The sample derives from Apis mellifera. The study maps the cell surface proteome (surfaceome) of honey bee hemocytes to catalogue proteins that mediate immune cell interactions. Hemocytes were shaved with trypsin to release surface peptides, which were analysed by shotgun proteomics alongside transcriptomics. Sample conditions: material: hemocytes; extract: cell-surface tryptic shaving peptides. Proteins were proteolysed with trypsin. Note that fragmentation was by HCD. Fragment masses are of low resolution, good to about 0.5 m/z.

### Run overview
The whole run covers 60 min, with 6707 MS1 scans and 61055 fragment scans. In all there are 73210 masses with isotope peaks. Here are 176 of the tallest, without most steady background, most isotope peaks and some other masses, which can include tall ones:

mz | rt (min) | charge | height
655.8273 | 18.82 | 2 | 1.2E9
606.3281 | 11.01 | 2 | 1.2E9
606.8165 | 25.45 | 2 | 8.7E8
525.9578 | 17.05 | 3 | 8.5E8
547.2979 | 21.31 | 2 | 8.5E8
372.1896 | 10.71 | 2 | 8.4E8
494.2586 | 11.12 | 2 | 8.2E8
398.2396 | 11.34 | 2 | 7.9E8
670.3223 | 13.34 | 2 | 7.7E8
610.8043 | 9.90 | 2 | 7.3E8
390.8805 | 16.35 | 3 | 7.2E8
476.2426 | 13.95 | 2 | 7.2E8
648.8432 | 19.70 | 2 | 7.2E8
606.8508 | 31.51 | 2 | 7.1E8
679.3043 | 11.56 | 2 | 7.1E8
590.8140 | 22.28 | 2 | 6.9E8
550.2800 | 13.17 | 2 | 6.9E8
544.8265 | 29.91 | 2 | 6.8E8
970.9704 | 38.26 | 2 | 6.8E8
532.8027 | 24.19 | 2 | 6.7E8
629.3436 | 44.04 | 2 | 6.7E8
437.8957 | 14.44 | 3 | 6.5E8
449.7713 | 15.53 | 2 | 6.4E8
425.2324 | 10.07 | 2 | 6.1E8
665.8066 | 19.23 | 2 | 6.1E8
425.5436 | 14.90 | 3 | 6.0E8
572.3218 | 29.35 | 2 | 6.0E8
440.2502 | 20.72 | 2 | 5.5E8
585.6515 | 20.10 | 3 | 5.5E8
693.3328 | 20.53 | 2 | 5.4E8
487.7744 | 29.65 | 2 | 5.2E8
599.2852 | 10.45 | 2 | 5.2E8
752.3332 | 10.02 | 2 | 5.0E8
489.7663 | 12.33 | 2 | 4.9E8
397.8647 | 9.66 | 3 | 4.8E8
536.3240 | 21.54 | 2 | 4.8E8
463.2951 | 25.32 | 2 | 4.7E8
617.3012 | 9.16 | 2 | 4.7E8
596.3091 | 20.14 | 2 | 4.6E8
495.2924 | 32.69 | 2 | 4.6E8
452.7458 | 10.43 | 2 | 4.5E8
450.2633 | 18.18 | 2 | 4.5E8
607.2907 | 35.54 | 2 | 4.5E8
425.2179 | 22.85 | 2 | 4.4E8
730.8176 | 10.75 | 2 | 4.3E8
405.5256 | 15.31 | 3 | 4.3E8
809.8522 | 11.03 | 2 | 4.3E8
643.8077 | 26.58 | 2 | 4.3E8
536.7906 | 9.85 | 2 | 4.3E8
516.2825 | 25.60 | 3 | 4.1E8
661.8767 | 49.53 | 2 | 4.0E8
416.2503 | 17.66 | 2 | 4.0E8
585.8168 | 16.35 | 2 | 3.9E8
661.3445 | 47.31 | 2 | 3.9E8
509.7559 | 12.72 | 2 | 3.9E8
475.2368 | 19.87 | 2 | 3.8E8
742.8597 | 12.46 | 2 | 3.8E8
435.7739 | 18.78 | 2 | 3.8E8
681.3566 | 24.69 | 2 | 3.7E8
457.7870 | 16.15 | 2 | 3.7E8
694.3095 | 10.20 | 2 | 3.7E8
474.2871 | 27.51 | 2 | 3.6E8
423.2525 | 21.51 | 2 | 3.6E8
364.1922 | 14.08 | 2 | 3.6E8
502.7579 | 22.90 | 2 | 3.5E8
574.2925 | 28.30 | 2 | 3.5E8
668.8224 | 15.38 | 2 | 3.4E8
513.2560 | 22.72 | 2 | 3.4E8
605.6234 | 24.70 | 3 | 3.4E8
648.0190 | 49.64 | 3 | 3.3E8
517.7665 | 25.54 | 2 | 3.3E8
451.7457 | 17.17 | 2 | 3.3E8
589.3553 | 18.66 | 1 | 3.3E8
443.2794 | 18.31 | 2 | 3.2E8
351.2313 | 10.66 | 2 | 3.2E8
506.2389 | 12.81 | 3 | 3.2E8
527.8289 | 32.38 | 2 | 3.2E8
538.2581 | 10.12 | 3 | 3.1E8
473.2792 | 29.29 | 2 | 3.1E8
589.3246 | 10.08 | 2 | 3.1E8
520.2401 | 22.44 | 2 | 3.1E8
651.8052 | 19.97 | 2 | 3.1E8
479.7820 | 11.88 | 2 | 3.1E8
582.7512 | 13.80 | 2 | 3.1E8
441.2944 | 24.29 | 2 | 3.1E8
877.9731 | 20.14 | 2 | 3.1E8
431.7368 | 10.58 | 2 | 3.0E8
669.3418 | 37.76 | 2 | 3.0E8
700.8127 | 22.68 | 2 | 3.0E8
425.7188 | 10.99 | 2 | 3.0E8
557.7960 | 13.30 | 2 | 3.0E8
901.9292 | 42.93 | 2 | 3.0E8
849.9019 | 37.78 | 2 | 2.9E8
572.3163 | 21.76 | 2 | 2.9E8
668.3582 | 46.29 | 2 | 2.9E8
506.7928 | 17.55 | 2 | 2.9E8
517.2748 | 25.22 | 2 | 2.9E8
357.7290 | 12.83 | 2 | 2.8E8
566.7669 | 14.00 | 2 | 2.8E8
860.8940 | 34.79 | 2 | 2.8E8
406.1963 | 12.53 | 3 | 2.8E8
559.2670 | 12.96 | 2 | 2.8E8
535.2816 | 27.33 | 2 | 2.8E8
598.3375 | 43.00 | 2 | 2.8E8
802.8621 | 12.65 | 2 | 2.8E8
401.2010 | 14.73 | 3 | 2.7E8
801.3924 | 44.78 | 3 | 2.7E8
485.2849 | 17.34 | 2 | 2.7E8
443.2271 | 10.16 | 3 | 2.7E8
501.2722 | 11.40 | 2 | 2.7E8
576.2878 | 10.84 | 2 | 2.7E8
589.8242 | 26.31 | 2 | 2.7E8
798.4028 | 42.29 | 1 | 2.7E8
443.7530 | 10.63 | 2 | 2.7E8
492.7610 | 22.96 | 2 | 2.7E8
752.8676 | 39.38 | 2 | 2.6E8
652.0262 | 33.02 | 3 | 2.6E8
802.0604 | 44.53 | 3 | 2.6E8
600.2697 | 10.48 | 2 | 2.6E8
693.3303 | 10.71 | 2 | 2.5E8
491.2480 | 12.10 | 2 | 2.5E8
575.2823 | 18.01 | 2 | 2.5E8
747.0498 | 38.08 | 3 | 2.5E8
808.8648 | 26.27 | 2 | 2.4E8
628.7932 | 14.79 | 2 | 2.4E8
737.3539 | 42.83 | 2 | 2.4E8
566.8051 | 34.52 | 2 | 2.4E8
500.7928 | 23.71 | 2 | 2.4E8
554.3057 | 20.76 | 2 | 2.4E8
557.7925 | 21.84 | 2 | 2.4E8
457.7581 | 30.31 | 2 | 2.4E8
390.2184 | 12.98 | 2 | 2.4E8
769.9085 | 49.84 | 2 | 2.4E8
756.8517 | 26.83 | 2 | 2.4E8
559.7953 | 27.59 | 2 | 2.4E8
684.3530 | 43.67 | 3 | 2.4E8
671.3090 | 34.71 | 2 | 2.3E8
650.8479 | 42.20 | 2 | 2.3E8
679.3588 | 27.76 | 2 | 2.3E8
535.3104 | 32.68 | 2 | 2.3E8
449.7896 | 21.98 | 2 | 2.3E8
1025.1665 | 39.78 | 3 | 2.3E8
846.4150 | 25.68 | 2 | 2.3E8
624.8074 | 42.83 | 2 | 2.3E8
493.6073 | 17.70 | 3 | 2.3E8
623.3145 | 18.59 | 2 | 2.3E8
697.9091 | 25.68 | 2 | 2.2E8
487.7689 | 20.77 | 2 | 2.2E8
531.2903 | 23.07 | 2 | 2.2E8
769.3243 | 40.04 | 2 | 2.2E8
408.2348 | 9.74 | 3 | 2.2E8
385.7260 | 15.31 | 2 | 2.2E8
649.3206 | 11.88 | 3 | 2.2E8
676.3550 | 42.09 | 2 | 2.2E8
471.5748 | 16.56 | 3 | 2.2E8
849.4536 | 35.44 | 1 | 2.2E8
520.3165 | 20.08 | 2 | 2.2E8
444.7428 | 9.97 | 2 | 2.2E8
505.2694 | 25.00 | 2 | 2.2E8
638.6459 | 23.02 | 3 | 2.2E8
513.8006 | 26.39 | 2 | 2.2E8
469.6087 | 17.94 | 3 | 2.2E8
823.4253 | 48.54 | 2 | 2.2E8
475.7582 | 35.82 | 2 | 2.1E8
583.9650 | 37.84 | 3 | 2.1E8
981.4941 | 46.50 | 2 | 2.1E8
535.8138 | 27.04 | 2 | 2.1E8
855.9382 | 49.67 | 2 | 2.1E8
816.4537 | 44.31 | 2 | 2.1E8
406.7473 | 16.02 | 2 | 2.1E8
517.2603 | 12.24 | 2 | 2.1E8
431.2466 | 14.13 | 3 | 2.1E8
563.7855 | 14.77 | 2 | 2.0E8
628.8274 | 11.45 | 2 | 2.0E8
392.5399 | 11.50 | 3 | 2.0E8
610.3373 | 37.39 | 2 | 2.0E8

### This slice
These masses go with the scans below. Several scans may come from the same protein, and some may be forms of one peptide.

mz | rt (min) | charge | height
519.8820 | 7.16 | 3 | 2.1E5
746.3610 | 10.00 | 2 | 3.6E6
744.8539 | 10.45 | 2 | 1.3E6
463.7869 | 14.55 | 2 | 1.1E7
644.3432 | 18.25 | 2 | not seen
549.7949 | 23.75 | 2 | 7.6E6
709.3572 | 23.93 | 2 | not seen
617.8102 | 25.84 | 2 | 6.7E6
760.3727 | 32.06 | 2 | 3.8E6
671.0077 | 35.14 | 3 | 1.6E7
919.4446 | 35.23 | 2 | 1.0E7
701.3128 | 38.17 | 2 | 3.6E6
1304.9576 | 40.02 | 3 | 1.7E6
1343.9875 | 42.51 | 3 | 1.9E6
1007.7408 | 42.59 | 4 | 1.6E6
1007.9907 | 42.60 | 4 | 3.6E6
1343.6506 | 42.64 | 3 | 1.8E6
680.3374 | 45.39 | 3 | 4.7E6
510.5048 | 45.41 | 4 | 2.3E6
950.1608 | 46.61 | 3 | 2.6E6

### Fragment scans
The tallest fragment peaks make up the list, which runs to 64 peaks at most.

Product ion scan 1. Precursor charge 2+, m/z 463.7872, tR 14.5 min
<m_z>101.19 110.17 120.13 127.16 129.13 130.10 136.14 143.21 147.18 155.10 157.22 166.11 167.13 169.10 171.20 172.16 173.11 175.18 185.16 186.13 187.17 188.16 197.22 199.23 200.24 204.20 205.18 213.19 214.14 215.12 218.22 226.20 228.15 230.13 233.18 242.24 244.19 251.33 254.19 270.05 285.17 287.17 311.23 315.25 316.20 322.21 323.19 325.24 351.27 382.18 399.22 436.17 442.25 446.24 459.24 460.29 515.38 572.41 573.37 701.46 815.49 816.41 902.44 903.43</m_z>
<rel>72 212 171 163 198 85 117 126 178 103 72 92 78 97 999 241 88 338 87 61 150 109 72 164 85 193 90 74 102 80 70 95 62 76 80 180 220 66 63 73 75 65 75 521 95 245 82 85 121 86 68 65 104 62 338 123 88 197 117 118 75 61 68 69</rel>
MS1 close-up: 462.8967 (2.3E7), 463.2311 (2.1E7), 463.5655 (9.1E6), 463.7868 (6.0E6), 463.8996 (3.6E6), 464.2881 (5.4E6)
Best hit: LGAAVTVPAK 99%
Protein: RNA-binding protein 26 (409915, A0A7M7LMJ1)
Peak identities: y1-H2O = 129.13; a2 = 143.21; y1 = 147.18; b2 = 171.20; a3 = 214.14; y2 = 218.22; b3 = 242.24; a4 = 285.17; y3 = 315.25; y5 = 515.38

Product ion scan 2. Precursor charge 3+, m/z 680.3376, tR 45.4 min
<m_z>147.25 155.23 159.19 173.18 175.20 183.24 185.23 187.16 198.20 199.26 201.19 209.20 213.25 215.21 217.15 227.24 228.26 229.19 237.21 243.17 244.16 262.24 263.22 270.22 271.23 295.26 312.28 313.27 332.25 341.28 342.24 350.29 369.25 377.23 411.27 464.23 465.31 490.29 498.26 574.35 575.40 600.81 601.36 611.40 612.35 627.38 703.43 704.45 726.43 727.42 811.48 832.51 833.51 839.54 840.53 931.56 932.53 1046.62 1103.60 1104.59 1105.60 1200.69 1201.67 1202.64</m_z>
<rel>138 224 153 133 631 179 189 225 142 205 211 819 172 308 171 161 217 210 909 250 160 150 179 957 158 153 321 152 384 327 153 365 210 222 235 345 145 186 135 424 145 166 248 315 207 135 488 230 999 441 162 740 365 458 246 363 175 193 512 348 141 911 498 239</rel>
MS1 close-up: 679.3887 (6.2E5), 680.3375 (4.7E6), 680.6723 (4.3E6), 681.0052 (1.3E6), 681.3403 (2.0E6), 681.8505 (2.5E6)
Best hit: HVINFDLPGDVEEYVHR 99%
Protein: RNA helicase (408276, A0A7M7R4T9)
Peak identities: y1 = 175.20; a2 = 209.20; b2 = 237.21; y2-NH3 = 295.26; y2 = 312.28; b3-H2O = 332.25; b3 = 350.29; y3 = 411.27; b4 = 464.23; b4 M+1 = 465.31; y4 = 574.35; y4 M+1 = 575.40; y10^2 = 600.81; b5 = 611.40; y5 = 703.43; y5 M+1 = 704.45; b6 = 726.43; b6 M+1 = 727.42; a7 = 811.48; y6 = 832.51; y6 M+1 = 833.51; b7 = 839.54; b7 M+1 = 840.53; y7 = 931.56; y7 M+1 = 932.53; y8 = 1046.62; y9 = 1103.60; y9 M+1 = 1104.59; y10 = 1200.69; y10 M+1 = 1201.67

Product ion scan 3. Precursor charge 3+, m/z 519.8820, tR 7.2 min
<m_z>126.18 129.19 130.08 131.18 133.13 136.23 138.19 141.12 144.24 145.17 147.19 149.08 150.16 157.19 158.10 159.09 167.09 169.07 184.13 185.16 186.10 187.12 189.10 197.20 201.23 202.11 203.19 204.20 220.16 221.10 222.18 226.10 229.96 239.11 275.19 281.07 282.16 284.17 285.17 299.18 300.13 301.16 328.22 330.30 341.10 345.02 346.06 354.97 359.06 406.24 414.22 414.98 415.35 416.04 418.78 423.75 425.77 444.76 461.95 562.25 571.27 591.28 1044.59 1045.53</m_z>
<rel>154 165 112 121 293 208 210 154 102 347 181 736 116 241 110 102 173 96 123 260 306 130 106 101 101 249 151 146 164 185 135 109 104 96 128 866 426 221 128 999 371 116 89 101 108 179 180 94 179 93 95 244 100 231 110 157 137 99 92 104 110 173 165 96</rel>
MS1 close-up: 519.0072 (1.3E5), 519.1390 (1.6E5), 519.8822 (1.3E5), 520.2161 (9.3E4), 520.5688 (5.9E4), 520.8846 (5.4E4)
Best hit: SGSNAPSGGDHHFSSN 90%
Protein: RNA helicase (408276, A0A7M7R4T9)
Peak identities: y1 = 133.13; b2 = 145.17; y2-H2O = 202.11; y2 = 220.16; b4-H2O = 328.22; y11^2 = 571.27; y5 = 591.28; y10 = 1044.59; y10 M+1 = 1045.53

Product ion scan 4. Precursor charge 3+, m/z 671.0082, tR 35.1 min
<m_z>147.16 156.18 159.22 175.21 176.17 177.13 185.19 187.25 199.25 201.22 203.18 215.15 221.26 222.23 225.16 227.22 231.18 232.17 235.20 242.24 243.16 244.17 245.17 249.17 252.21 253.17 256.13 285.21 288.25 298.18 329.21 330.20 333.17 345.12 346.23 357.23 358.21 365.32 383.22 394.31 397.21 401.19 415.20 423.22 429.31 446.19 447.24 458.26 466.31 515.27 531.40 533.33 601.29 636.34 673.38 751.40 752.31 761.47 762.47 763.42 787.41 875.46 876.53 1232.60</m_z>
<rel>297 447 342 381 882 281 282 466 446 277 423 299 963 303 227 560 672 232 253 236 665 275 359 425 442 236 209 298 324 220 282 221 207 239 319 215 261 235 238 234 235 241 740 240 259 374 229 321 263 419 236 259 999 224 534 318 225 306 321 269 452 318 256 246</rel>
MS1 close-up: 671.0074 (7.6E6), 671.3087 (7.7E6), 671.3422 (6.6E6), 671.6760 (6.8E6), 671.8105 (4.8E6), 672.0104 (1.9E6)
Best hit: no reliable match

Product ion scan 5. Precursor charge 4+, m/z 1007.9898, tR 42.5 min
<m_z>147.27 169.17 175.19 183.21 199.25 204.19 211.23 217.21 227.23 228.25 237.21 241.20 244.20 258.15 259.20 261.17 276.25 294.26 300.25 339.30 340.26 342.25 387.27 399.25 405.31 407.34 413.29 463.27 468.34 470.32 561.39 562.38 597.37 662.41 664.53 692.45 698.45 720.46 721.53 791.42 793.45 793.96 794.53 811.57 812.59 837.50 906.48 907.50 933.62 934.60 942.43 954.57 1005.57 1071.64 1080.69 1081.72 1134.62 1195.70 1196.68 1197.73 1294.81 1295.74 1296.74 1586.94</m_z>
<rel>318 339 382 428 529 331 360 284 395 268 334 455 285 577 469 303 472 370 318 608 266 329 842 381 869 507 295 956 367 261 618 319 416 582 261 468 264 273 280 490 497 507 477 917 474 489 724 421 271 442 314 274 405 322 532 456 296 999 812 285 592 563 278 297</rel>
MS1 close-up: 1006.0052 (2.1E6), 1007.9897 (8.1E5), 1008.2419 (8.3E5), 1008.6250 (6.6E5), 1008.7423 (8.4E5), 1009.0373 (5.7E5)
Best hit: FKEPPVIPATEAGGSTTVVAPIQEESEEEVDETGVEEK at M+1 90%
Protein: Nascent polypeptide-associated complex subunit alpha isoform X1 (551157, A0A7M7IKX1)
Peak identities: y1 = 147.27; y2 or b2 = 276.25; b5^2 = 300.25; b3-H2O or y3-H2O = 387.27; y3 or b3 = 405.31; y5 = 561.39; y6 = 662.41; b6 = 698.45; y7 = 791.42; b7 = 811.57; b7 M+1 = 812.59; y8 = 906.48; y8 M+1 = 907.50; y16^2 = 933.62; y9 = 1005.57; b10 = 1080.69; b10 M+1 = 1081.72; y10 = 1134.62

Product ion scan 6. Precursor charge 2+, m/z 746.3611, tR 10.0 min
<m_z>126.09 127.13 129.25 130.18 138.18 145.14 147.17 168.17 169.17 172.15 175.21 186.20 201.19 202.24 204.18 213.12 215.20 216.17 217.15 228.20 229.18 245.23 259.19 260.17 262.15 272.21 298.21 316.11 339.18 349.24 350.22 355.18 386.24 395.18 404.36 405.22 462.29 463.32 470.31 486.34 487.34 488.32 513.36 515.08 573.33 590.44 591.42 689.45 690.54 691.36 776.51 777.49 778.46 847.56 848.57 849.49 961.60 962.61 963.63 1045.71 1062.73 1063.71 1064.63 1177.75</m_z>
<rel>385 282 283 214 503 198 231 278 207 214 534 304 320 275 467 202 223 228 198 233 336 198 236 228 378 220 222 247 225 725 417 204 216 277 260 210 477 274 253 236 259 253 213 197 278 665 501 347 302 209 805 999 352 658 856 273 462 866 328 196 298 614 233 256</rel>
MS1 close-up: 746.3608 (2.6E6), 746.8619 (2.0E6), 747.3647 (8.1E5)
Best hit: GGGGSNTNASVQLSSR 99%
Protein: RNA-binding protein 26 (409915, A0A7M7LMJ1)
Peak identities: b3 = 172.15; y1 = 175.21; a4 = 201.19; b4 = 229.18; y2-NH3 = 245.23; y2 = 262.15; b5-H2O = 298.21; b5 = 316.11; y3 = 349.24; y4 = 462.29; b7-H2O = 513.36; y5-NH3 = 573.33; y5 = 590.44; y6 = 689.45; y7 = 776.51; y8 = 847.56; y9 = 961.60; y10 = 1062.73

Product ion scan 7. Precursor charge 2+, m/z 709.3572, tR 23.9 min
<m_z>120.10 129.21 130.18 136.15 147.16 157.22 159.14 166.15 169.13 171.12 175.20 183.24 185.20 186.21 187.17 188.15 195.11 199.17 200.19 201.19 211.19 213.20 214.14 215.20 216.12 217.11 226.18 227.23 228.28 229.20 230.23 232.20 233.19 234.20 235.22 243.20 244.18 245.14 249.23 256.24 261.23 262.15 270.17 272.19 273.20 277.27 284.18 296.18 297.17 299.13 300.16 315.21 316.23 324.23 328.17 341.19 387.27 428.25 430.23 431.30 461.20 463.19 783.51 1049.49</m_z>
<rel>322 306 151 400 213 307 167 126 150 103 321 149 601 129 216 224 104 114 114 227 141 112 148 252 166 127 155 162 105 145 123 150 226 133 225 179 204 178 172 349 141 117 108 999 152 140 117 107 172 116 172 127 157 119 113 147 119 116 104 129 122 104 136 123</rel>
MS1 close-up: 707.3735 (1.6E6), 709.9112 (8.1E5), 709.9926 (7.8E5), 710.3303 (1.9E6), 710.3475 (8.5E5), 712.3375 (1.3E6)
Best hit: LAAIAESNNFDPR 99%
Protein: non-specific serine/threonine protein kinase (413462, A0A7M7R9M6)
Peak identities: F immonium = 120.10; a2 = 157.22; y1 = 175.20; b2 = 185.20; b3 = 256.24; y2 = 272.19; y3 = 387.27; y9 = 1049.49

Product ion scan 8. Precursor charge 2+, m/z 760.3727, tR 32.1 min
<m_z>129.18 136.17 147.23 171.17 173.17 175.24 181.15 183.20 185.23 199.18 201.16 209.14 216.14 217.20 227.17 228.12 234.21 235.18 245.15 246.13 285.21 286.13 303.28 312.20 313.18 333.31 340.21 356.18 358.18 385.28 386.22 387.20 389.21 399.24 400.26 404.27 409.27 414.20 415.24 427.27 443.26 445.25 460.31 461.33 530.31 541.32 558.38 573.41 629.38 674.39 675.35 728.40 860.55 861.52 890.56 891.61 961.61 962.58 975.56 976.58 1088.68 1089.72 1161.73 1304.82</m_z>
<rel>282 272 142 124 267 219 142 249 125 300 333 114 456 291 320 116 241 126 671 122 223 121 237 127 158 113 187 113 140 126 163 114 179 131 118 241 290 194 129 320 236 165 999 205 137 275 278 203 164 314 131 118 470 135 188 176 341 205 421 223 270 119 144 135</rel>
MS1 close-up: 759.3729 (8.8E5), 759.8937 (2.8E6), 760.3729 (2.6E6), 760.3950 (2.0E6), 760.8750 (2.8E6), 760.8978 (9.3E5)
Best hit: TNSEIDWTIPTSR 99%
Protein: RNA helicase (408276, A0A7M7R4T9)
Peak identities: y1 = 175.24; b2-NH3 = 199.18; b2 = 216.14; y2-NH3 = 245.15; b3-H2O = 285.21; b3 = 303.28; a4 = 404.27; b4-H2O = 414.20; y4-NH3 = 443.26; y4 = 460.31; y4 M+1 = 461.33; y5 = 573.41; y6 = 674.39; y6 M+1 = 675.35; y7 = 860.55; y7 M+1 = 861.52; y8 = 975.56; y8 M+1 = 976.58; y9 = 1088.68; y9 M+1 = 1089.72; y11 = 1304.82

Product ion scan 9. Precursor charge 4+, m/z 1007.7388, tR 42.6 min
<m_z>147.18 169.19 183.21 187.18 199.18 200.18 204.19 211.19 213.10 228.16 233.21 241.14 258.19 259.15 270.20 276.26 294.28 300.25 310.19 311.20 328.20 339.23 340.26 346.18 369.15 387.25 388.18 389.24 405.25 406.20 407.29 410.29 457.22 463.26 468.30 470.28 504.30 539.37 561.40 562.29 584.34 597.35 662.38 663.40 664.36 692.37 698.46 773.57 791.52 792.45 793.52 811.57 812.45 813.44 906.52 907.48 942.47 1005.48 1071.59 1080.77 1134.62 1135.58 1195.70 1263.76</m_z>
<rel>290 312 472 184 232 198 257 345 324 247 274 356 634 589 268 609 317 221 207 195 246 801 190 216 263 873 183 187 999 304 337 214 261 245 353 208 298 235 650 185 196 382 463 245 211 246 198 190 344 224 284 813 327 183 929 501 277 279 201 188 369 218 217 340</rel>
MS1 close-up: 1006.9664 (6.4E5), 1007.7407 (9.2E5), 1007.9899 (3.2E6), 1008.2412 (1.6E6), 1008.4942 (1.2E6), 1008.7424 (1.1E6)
Best hit: FKEPPVIPATEAGGSTTVVAPIQEESEEEVDETGVEEK 90%
Protein: Nascent polypeptide-associated complex subunit alpha isoform X1 (551157, A0A7M7IKX1)
Peak identities: y1 = 147.18; y2-H2O or b2-H2O = 258.19; y2 or b2 = 276.26; b5^2 = 300.25; y3-H2O or b3-H2O = 387.25; y3 = 405.25; y3 M+1 = 406.20; y4 = 504.30; y5 = 561.40; y5 M+1 = 562.29; y6 = 662.38; y6 M+1 = 663.40; b6 = 698.46; y7 = 791.52; y7 M+1 = 792.45; b7-H2O = 793.52; b7 = 811.57; b7 M+1 = 812.45; y8 = 906.52; y8 M+1 = 907.48; y9 = 1005.48; b10 = 1080.77; y10 = 1134.62; y10 M+1 = 1135.58; y11 or b12-NH3 = 1263.76

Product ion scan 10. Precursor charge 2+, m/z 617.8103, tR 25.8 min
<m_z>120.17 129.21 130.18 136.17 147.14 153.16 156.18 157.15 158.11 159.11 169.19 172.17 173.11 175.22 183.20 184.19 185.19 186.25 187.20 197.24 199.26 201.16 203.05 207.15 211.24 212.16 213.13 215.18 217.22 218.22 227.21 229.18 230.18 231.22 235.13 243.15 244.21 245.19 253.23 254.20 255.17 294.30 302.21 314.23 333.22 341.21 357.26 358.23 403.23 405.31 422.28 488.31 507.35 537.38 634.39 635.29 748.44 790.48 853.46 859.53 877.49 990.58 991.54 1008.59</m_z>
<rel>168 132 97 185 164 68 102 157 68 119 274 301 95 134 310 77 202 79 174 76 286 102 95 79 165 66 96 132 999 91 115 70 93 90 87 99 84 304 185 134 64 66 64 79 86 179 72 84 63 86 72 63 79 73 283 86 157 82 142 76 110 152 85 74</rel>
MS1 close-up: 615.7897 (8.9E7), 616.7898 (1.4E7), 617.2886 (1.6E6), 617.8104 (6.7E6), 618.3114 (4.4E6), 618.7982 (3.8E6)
Best hit: MIIENPDQFK 99%
Protein: RNA-binding protein 26 (409915, A0A7M7LMJ1)
Peak identities: F immonium = 120.17; y1-H2O = 129.21; y1 = 147.14; a2 = 217.22; b2-H2O = 227.21; b2 = 245.19; y2 = 294.30; b3 = 358.23; y3-NH3 = 405.31; y3 = 422.28; y4 = 537.38; y5 = 634.39; y5 M+1 = 635.29; y6 = 748.44; y7-H2O = 859.53; y7 = 877.49; y8 = 990.58; y8 M+1 = 991.54

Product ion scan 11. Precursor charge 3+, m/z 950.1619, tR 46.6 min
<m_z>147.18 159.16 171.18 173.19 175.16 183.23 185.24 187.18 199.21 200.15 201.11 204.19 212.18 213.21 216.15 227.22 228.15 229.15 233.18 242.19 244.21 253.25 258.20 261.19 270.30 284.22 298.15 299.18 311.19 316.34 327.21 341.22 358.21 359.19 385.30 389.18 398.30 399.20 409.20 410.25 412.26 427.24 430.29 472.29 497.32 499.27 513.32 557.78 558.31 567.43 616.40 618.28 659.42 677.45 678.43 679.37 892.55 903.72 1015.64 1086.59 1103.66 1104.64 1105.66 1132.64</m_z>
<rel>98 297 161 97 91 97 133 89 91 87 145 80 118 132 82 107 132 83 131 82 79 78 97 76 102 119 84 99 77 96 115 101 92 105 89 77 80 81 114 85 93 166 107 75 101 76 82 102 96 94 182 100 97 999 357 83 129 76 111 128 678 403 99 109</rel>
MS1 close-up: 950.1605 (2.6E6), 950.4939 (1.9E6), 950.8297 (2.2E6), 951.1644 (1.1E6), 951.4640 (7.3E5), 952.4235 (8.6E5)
Best hit: LSTTSQSIQSVVAVASSVPNSQPGFQTK 90%
Protein: RNA-binding protein 26 (409915, A0A7M7LMJ1)
Peak identities: y1 = 147.18; a2 = 173.19; b2-H2O = 183.23; b2 = 201.11; y4-H2O^2 = 253.25; b3-H2O = 284.22; b4-H2O = 385.30; b5-H2O = 472.29; y6-H2O = 659.42; y6 = 677.45; y6 M+1 = 678.43; y8 = 892.55; b22^2 or y10-NH3 = 1086.59; y10 = 1103.66; y10 M+1 = 1104.64; b11 = 1132.64

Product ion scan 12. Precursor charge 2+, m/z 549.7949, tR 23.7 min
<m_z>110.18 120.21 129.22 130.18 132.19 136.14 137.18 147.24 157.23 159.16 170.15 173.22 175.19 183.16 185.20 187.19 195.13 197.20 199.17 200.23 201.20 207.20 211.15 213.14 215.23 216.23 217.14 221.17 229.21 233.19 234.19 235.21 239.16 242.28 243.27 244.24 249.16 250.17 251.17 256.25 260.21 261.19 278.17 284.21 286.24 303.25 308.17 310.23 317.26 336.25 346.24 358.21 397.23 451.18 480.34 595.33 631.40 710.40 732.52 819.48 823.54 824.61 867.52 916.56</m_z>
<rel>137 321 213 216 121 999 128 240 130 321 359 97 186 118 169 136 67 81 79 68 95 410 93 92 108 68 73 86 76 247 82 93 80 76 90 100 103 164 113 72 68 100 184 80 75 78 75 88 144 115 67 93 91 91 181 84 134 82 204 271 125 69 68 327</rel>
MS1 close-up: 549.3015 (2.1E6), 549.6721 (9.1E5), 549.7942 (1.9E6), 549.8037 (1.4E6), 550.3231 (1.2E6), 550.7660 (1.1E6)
Best hit: no confident match

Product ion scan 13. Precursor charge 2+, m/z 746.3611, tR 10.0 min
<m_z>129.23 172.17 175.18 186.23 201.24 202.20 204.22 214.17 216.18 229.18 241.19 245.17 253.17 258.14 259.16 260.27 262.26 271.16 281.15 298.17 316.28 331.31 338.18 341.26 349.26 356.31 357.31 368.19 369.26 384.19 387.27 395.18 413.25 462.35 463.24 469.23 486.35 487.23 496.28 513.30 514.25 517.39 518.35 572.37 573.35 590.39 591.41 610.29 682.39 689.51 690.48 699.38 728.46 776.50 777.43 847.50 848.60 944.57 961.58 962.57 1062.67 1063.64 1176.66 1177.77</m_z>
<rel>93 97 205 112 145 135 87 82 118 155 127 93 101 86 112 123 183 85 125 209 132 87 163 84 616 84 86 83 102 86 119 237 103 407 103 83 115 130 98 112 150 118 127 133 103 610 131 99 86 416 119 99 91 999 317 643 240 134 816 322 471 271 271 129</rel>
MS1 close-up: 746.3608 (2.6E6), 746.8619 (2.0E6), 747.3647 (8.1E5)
Same precursor as scan 6 and at about the same time. Shared peaks include that scan's y3, y4, y5, y6, y7, y8, y9 and y10.
Best hit: GGGGSNTNASVQLSSR 99%
Protein: RNA-binding protein 26 (409915, A0A7M7LMJ1)
Peak identities: b3 = 172.17; y1 = 175.18; a4 = 201.24; b4 = 229.18; y2-NH3 = 245.17; y2 = 262.26; b5-H2O = 298.17; b5 = 316.28; y3 = 349.26; b6-NH3 = 413.25; y4 = 462.35; y4 M+1 = 463.24; b7-H2O = 513.30; b7-NH3 = 514.25; y5-H2O = 572.37; y5 = 590.39; y5 M+1 = 591.41; y6 = 689.51; y6 M+1 = 690.48; b9-NH3 = 699.38; y7 = 776.50; y7 M+1 = 777.43; y8 = 847.50; y8 M+1 = 848.60; y9-NH3 = 944.57; y9 = 961.58; y9 M+1 = 962.57; y10 = 1062.67; y10 M+1 = 1063.64; y11 = 1176.66; y11 M+1 = 1177.77

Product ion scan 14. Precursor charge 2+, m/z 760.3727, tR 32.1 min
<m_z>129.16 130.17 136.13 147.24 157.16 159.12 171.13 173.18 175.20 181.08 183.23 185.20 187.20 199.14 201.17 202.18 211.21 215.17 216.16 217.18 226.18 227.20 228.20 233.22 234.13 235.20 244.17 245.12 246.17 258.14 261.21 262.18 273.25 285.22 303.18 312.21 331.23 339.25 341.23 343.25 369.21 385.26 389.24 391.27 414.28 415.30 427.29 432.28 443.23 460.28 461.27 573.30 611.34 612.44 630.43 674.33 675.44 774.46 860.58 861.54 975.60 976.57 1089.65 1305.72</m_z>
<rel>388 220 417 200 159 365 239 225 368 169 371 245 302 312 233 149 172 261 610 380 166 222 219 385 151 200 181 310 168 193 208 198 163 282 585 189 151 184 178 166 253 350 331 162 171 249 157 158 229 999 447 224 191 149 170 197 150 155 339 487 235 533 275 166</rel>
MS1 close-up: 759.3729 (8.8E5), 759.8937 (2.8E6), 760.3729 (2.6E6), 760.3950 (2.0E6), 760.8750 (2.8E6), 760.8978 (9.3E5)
The same precursor as scan 8 and at about the same time. Shared peaks include scan 8's b2, b3, y1, y4, y5, y6, y7 and y8.
Best hit: TNSEIDWTIPTSR 99%
Protein: RNA helicase (408276, A0A7M7R4T9)
Peak identities: y1-H2O = 157.16; W immonium = 159.12; y1 = 175.20; b2-NH3 = 199.14; b2 = 216.16; y2-H2O = 244.17; y2 = 262.18; b3-H2O = 285.22; b3 = 303.18; b4-H2O = 414.28; b4-NH3 = 415.30; b4 = 432.28; y4-NH3 = 443.23; y4 = 460.28; y5 = 573.30; y6 = 674.33; y7 = 860.58; y8 = 975.60

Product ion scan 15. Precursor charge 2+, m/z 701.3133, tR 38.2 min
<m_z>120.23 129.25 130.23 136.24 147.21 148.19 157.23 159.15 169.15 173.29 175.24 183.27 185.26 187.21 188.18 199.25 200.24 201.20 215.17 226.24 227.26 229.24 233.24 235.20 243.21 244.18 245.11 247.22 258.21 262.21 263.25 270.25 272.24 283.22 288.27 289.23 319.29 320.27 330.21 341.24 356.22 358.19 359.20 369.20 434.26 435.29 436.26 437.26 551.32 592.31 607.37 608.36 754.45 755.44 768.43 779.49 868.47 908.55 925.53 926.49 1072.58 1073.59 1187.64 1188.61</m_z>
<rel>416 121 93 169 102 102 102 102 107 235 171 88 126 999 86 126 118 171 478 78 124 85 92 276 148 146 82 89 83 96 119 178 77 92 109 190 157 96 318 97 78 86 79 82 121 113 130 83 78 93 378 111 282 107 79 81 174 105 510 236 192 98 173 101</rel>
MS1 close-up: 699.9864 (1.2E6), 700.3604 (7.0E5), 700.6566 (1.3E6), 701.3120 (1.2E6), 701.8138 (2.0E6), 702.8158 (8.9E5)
Best hit: DVDFGNFGNFGGR 99%
Protein: RNA helicase (408276, A0A7M7R4T9)
Peak identities: F immonium = 120.23; y1-H2O = 157.23; y1 = 175.24; a2 = 187.21; b2 = 215.17; y3-NH3 = 272.24; y3 = 289.23; b3 = 330.21; y4 = 436.26; y6 = 607.37; y6 M+1 = 608.36; y7 = 754.45; y7 M+1 = 755.44; y8 = 868.47; y9 = 925.53; y9 M+1 = 926.49; y10 = 1072.58; y10 M+1 = 1073.59; y11 = 1187.64; y11 M+1 = 1188.61

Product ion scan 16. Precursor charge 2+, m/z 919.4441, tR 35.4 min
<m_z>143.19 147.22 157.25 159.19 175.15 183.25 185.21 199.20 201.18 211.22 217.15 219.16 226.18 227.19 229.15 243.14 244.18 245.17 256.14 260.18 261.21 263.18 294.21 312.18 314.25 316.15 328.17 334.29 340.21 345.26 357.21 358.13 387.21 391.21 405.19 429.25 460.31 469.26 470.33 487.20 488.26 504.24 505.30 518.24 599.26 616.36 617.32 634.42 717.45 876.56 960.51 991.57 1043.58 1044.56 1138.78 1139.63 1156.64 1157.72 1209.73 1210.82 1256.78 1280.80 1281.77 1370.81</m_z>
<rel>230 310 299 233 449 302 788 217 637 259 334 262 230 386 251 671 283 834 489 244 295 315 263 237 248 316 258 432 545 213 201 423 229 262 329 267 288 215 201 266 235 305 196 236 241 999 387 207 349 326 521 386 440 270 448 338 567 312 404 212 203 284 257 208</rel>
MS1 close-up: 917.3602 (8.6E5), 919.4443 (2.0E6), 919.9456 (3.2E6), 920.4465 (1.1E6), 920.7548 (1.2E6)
Best hit: EDLEAAAFDNQSSSLIK 99%
Protein: Ras-related GTP-binding protein D isoform X1 (551980, A0A7M7GPC6)
Peak identities: y1 = 147.22; a2 = 217.15; b2-H2O = 227.19; b2 = 245.17; y2 = 260.18; b3-H2O = 340.21; b3 = 358.13; y4 = 460.31; b4-H2O = 469.26; b4 = 487.20; y6 = 634.42; y8 = 876.56; y9 = 991.57; y10 = 1138.78; y10 M+1 = 1139.63; y11 = 1209.73; y11 M+1 = 1210.82; y12 = 1280.80; y12 M+1 = 1281.77

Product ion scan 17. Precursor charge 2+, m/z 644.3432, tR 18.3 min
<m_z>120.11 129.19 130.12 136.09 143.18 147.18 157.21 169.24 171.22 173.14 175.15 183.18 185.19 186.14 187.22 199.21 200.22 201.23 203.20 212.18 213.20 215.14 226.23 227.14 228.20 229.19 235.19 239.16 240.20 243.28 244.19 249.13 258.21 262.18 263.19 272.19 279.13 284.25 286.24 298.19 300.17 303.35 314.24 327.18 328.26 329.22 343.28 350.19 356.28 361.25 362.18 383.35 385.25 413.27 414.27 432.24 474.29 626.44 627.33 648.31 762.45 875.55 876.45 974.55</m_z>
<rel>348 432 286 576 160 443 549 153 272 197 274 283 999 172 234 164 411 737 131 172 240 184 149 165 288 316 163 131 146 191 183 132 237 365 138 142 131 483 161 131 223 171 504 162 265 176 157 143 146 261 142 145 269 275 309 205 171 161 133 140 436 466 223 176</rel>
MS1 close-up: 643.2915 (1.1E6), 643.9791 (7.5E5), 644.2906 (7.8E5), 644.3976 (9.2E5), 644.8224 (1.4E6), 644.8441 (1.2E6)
Best hit: LAEVLNSEEGVK 99%
Protein: Alpha-aminoadipic semialdehyde synthase, mitochondrial (552130, A0A7M7R8I7)
Peak identities: y1-H2O = 129.19; y1 = 147.18; a2 = 157.21; b2 = 185.19; y2-H2O = 228.20; y2-NH3 = 229.19; a3 or y3-NH3 = 286.24; y3 = 303.35; b3 = 314.24; a4 = 385.25; b4 = 413.27; y4-H2O = 414.27; y4 = 432.24; y6 = 648.31; y7 = 762.45; y8 = 875.55; y8 M+1 = 876.45; y9 = 974.55

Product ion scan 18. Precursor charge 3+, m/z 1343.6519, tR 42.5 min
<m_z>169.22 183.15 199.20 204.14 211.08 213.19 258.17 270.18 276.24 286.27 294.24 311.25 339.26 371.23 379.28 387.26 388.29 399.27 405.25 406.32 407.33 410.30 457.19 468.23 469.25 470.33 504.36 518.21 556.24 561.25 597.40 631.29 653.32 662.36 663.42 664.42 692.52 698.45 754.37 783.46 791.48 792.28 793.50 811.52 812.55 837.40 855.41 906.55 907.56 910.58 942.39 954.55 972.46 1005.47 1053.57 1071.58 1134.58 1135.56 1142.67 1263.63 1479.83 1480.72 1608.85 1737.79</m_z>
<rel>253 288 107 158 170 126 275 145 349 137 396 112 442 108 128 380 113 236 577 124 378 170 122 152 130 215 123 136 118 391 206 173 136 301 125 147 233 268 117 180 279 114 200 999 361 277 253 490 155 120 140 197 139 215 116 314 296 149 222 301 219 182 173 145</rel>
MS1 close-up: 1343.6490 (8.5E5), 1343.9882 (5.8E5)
Best hit: FKEPPVIPATEAGGSTTVVAPIQEESEEEVDETGVEEK at M+1 90%
Protein: Nascent polypeptide-associated complex subunit alpha isoform X1 (551157, A0A7M7IKX1)
Peak identities: y2-H2O or b2-H2O = 258.17; y2 or b2 = 276.24; b3-H2O or y3-H2O = 387.26; y3 or b3 = 405.25; y4 = 504.36; y5 = 561.25; y6 = 662.36; y6 M+1 = 663.42; b6 = 698.45; y7 = 791.48; y7 M+1 = 792.28; b7-H2O = 793.50; b7 = 811.52; b7 M+1 = 812.55; y8 = 906.55; y8 M+1 = 907.56; y9 = 1005.47; y10 = 1134.58; y10 M+1 = 1135.56; y11 = 1263.63; y13 = 1479.83; y13 M+1 = 1480.72; y14 = 1608.85; y15 = 1737.79

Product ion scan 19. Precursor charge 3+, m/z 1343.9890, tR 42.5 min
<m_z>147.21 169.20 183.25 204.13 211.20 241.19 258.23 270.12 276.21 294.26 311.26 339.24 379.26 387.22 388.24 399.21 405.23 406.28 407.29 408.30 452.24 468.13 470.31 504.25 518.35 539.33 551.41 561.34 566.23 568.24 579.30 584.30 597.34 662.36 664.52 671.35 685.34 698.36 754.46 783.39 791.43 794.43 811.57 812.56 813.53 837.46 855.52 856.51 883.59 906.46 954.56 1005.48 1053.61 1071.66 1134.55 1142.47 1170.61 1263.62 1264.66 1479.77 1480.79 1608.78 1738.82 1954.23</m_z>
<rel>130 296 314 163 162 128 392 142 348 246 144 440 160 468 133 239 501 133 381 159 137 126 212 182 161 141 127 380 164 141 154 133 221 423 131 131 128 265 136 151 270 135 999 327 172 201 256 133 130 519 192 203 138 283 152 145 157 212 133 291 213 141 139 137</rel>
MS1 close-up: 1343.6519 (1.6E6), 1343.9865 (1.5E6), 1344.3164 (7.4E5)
Best hit: FKEPPVIPATEAGGSTTVVAPIQEESEEEVDETGVEEK at M+2 90%
Protein: Nascent polypeptide-associated complex subunit alpha isoform X1 (551157, A0A7M7IKX1)
Peak identities: y1 = 147.21; b2-H2O or y2-H2O = 258.23; y2 or b2 = 276.21; b3-H2O or y3-H2O = 387.22; y3 or b3 = 405.23; y4 = 504.25; y5 = 561.34; y6 = 662.36; b6 = 698.36; y7 = 791.43; b7-NH3 = 794.43; b7 = 811.57; b7 M+1 = 812.56; y8 = 906.46; y9 = 1005.48; y10 = 1134.55; y11 = 1263.62; y11 M+1 = 1264.66; y13 = 1479.77; y13 M+1 = 1480.79; y14 = 1608.78

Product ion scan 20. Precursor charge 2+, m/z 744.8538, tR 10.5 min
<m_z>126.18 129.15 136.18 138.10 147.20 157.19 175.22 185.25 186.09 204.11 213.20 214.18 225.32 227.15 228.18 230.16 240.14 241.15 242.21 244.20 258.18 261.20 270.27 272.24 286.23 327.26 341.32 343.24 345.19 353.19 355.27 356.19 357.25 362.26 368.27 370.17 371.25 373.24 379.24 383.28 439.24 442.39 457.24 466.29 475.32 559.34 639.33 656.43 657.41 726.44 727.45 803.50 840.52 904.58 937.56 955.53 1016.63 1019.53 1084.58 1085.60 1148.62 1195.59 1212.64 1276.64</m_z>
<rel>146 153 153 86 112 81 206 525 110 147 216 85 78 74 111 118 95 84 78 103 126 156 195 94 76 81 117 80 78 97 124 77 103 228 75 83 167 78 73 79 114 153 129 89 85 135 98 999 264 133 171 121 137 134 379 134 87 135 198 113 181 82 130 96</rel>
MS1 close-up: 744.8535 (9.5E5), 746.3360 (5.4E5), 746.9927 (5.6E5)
Best hit: IVQEDTM(ox)PPTGER 99%
Protein: RNA helicase (408276, A0A7M7R4T9)
Peak identities: y1-H2O = 157.19; y1 = 175.22; a2 = 185.25; b2 = 213.20; y2-H2O = 286.23; b3 = 341.32; y3-H2O = 343.24; a4 = 442.39; y5 = 559.34; y6 = 656.43; y6 M+1 = 657.41; y7 = 803.50; y8 = 904.58; y9 = 1019.53; y10 = 1148.62; y11 = 1276.64

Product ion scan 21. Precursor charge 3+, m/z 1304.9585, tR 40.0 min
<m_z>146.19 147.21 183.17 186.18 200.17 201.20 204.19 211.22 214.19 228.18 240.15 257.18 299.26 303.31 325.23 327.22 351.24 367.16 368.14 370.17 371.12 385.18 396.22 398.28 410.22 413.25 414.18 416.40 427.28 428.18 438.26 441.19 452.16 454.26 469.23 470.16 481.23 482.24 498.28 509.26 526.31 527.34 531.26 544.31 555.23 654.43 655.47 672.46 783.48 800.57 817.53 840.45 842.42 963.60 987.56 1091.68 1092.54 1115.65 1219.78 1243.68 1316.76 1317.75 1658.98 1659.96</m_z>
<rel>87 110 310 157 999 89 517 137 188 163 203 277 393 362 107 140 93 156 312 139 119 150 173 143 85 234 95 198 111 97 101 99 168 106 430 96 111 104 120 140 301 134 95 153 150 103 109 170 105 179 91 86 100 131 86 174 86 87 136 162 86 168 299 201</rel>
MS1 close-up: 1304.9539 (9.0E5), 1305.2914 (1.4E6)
Best hit: no peptide assigned

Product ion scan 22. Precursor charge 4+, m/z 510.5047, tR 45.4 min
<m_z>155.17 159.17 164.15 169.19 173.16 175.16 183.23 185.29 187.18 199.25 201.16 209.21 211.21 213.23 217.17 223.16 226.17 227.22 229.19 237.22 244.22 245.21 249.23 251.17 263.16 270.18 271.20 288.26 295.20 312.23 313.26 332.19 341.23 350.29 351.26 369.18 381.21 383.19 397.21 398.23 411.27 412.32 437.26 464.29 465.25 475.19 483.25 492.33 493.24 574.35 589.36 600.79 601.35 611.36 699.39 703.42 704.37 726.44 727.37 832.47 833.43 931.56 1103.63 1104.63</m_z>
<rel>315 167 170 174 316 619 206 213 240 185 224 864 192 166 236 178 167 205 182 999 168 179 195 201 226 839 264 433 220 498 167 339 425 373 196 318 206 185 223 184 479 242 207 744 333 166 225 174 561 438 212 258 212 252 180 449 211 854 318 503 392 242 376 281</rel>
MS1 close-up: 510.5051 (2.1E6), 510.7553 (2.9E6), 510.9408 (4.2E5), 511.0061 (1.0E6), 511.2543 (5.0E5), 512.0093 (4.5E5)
The same neutral mass as scan 2, in a different charge state and at about the same time. Shared peaks include scan 2's y2, y3, y4, y5, y6, y7, y9 and y10^2.
Best hit: HVINFDLPGDVEEYVHR 99%
Protein: RNA helicase (408276, A0A7M7R4T9)
Peak identities: y1 = 175.16; a2 = 209.21; b2 = 237.22; y2-NH3 = 295.20; y2 = 312.23; b3 = 350.29; y3 = 411.27; b4 = 464.29; y4 = 574.35; y10^2 = 600.79; b5 = 611.36; y5 = 703.42; y5 M+1 = 704.37; b6 = 726.44; b6 M+1 = 727.37; y6 = 832.47; y7 = 931.56; y9 = 1103.63; y9 M+1 = 1104.63

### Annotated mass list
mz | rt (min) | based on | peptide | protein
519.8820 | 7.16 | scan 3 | SGSNAPSGGDHHFSSN | RNA helicase (A0A7M7R4T9)
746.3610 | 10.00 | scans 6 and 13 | GGGGSNTNASVQLSSR | RNA-binding protein 26 (A0A7M7LMJ1)
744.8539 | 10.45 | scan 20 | IVQEDTM(ox)PPTGER | RNA helicase (A0A7M7R4T9)
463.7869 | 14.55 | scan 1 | LGAAVTVPAK | RNA-binding protein 26 (A0A7M7LMJ1)
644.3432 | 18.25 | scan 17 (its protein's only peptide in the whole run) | LAEVLNSEEGVK | Alpha-aminoadipic semialdehyde synthase, mitochondrial (A0A7M7R8I7) (rests on one peptide)
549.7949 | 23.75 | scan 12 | unassigned | -
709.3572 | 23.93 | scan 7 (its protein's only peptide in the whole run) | LAAIAESNNFDPR | non-specific serine/threonine protein kinase (A0A7M7R9M6) (rests on one peptide)
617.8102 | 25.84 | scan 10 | MIIENPDQFK | RNA-binding protein 26 (A0A7M7LMJ1)
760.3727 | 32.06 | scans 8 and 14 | TNSEIDWTIPTSR | RNA helicase (A0A7M7R4T9)
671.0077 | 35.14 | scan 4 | unassigned | -
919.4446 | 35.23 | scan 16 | EDLEAAAFDNQSSSLIK | Ras-related GTP-binding protein D isoform X1 (A0A7M7GPC6)
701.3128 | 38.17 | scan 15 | DVDFGNFGNFGGR | RNA helicase (A0A7M7R4T9)
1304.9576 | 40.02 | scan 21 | unassigned | -
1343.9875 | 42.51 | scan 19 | FKEPPVIPATEAGGSTTVVAPIQEESEEEVDETGVEEK at M+2 | Nascent polypeptide-associated complex subunit alpha isoform X1 (A0A7M7IKX1)
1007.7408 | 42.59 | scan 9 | FKEPPVIPATEAGGSTTVVAPIQEESEEEVDETGVEEK | Nascent polypeptide-associated complex subunit alpha isoform X1 (A0A7M7IKX1)
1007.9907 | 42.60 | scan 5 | FKEPPVIPATEAGGSTTVVAPIQEESEEEVDETGVEEK at M+1 | Nascent polypeptide-associated complex subunit alpha isoform X1 (A0A7M7IKX1)
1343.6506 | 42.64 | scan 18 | FKEPPVIPATEAGGSTTVVAPIQEESEEEVDETGVEEK at M+1 | Nascent polypeptide-associated complex subunit alpha isoform X1 (A0A7M7IKX1)
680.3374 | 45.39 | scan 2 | HVINFDLPGDVEEYVHR | RNA helicase (A0A7M7R4T9)
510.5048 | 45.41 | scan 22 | HVINFDLPGDVEEYVHR | RNA helicase (A0A7M7R4T9)
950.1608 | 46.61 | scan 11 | LSTTSQSIQSVVAVASSVPNSQPGFQTK | RNA-binding protein 26 (A0A7M7LMJ1)

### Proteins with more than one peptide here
- Scans 1, 6, 10, 11 and 13: 4 peptides of RNA-binding protein 26 (409915, A0A7M7LMJ1). These scans cover residues 1-10, 298-325, 597-606 and 904-919 of its 960 residues.
- Scans 2, 3, 8, 14, 15, 20 and 22: 5 peptides of RNA helicase (408276, A0A7M7R4T9). These scans cover residues 41-56, 95-107, 173-185, 402-414 and 555-571 of its 701 residues.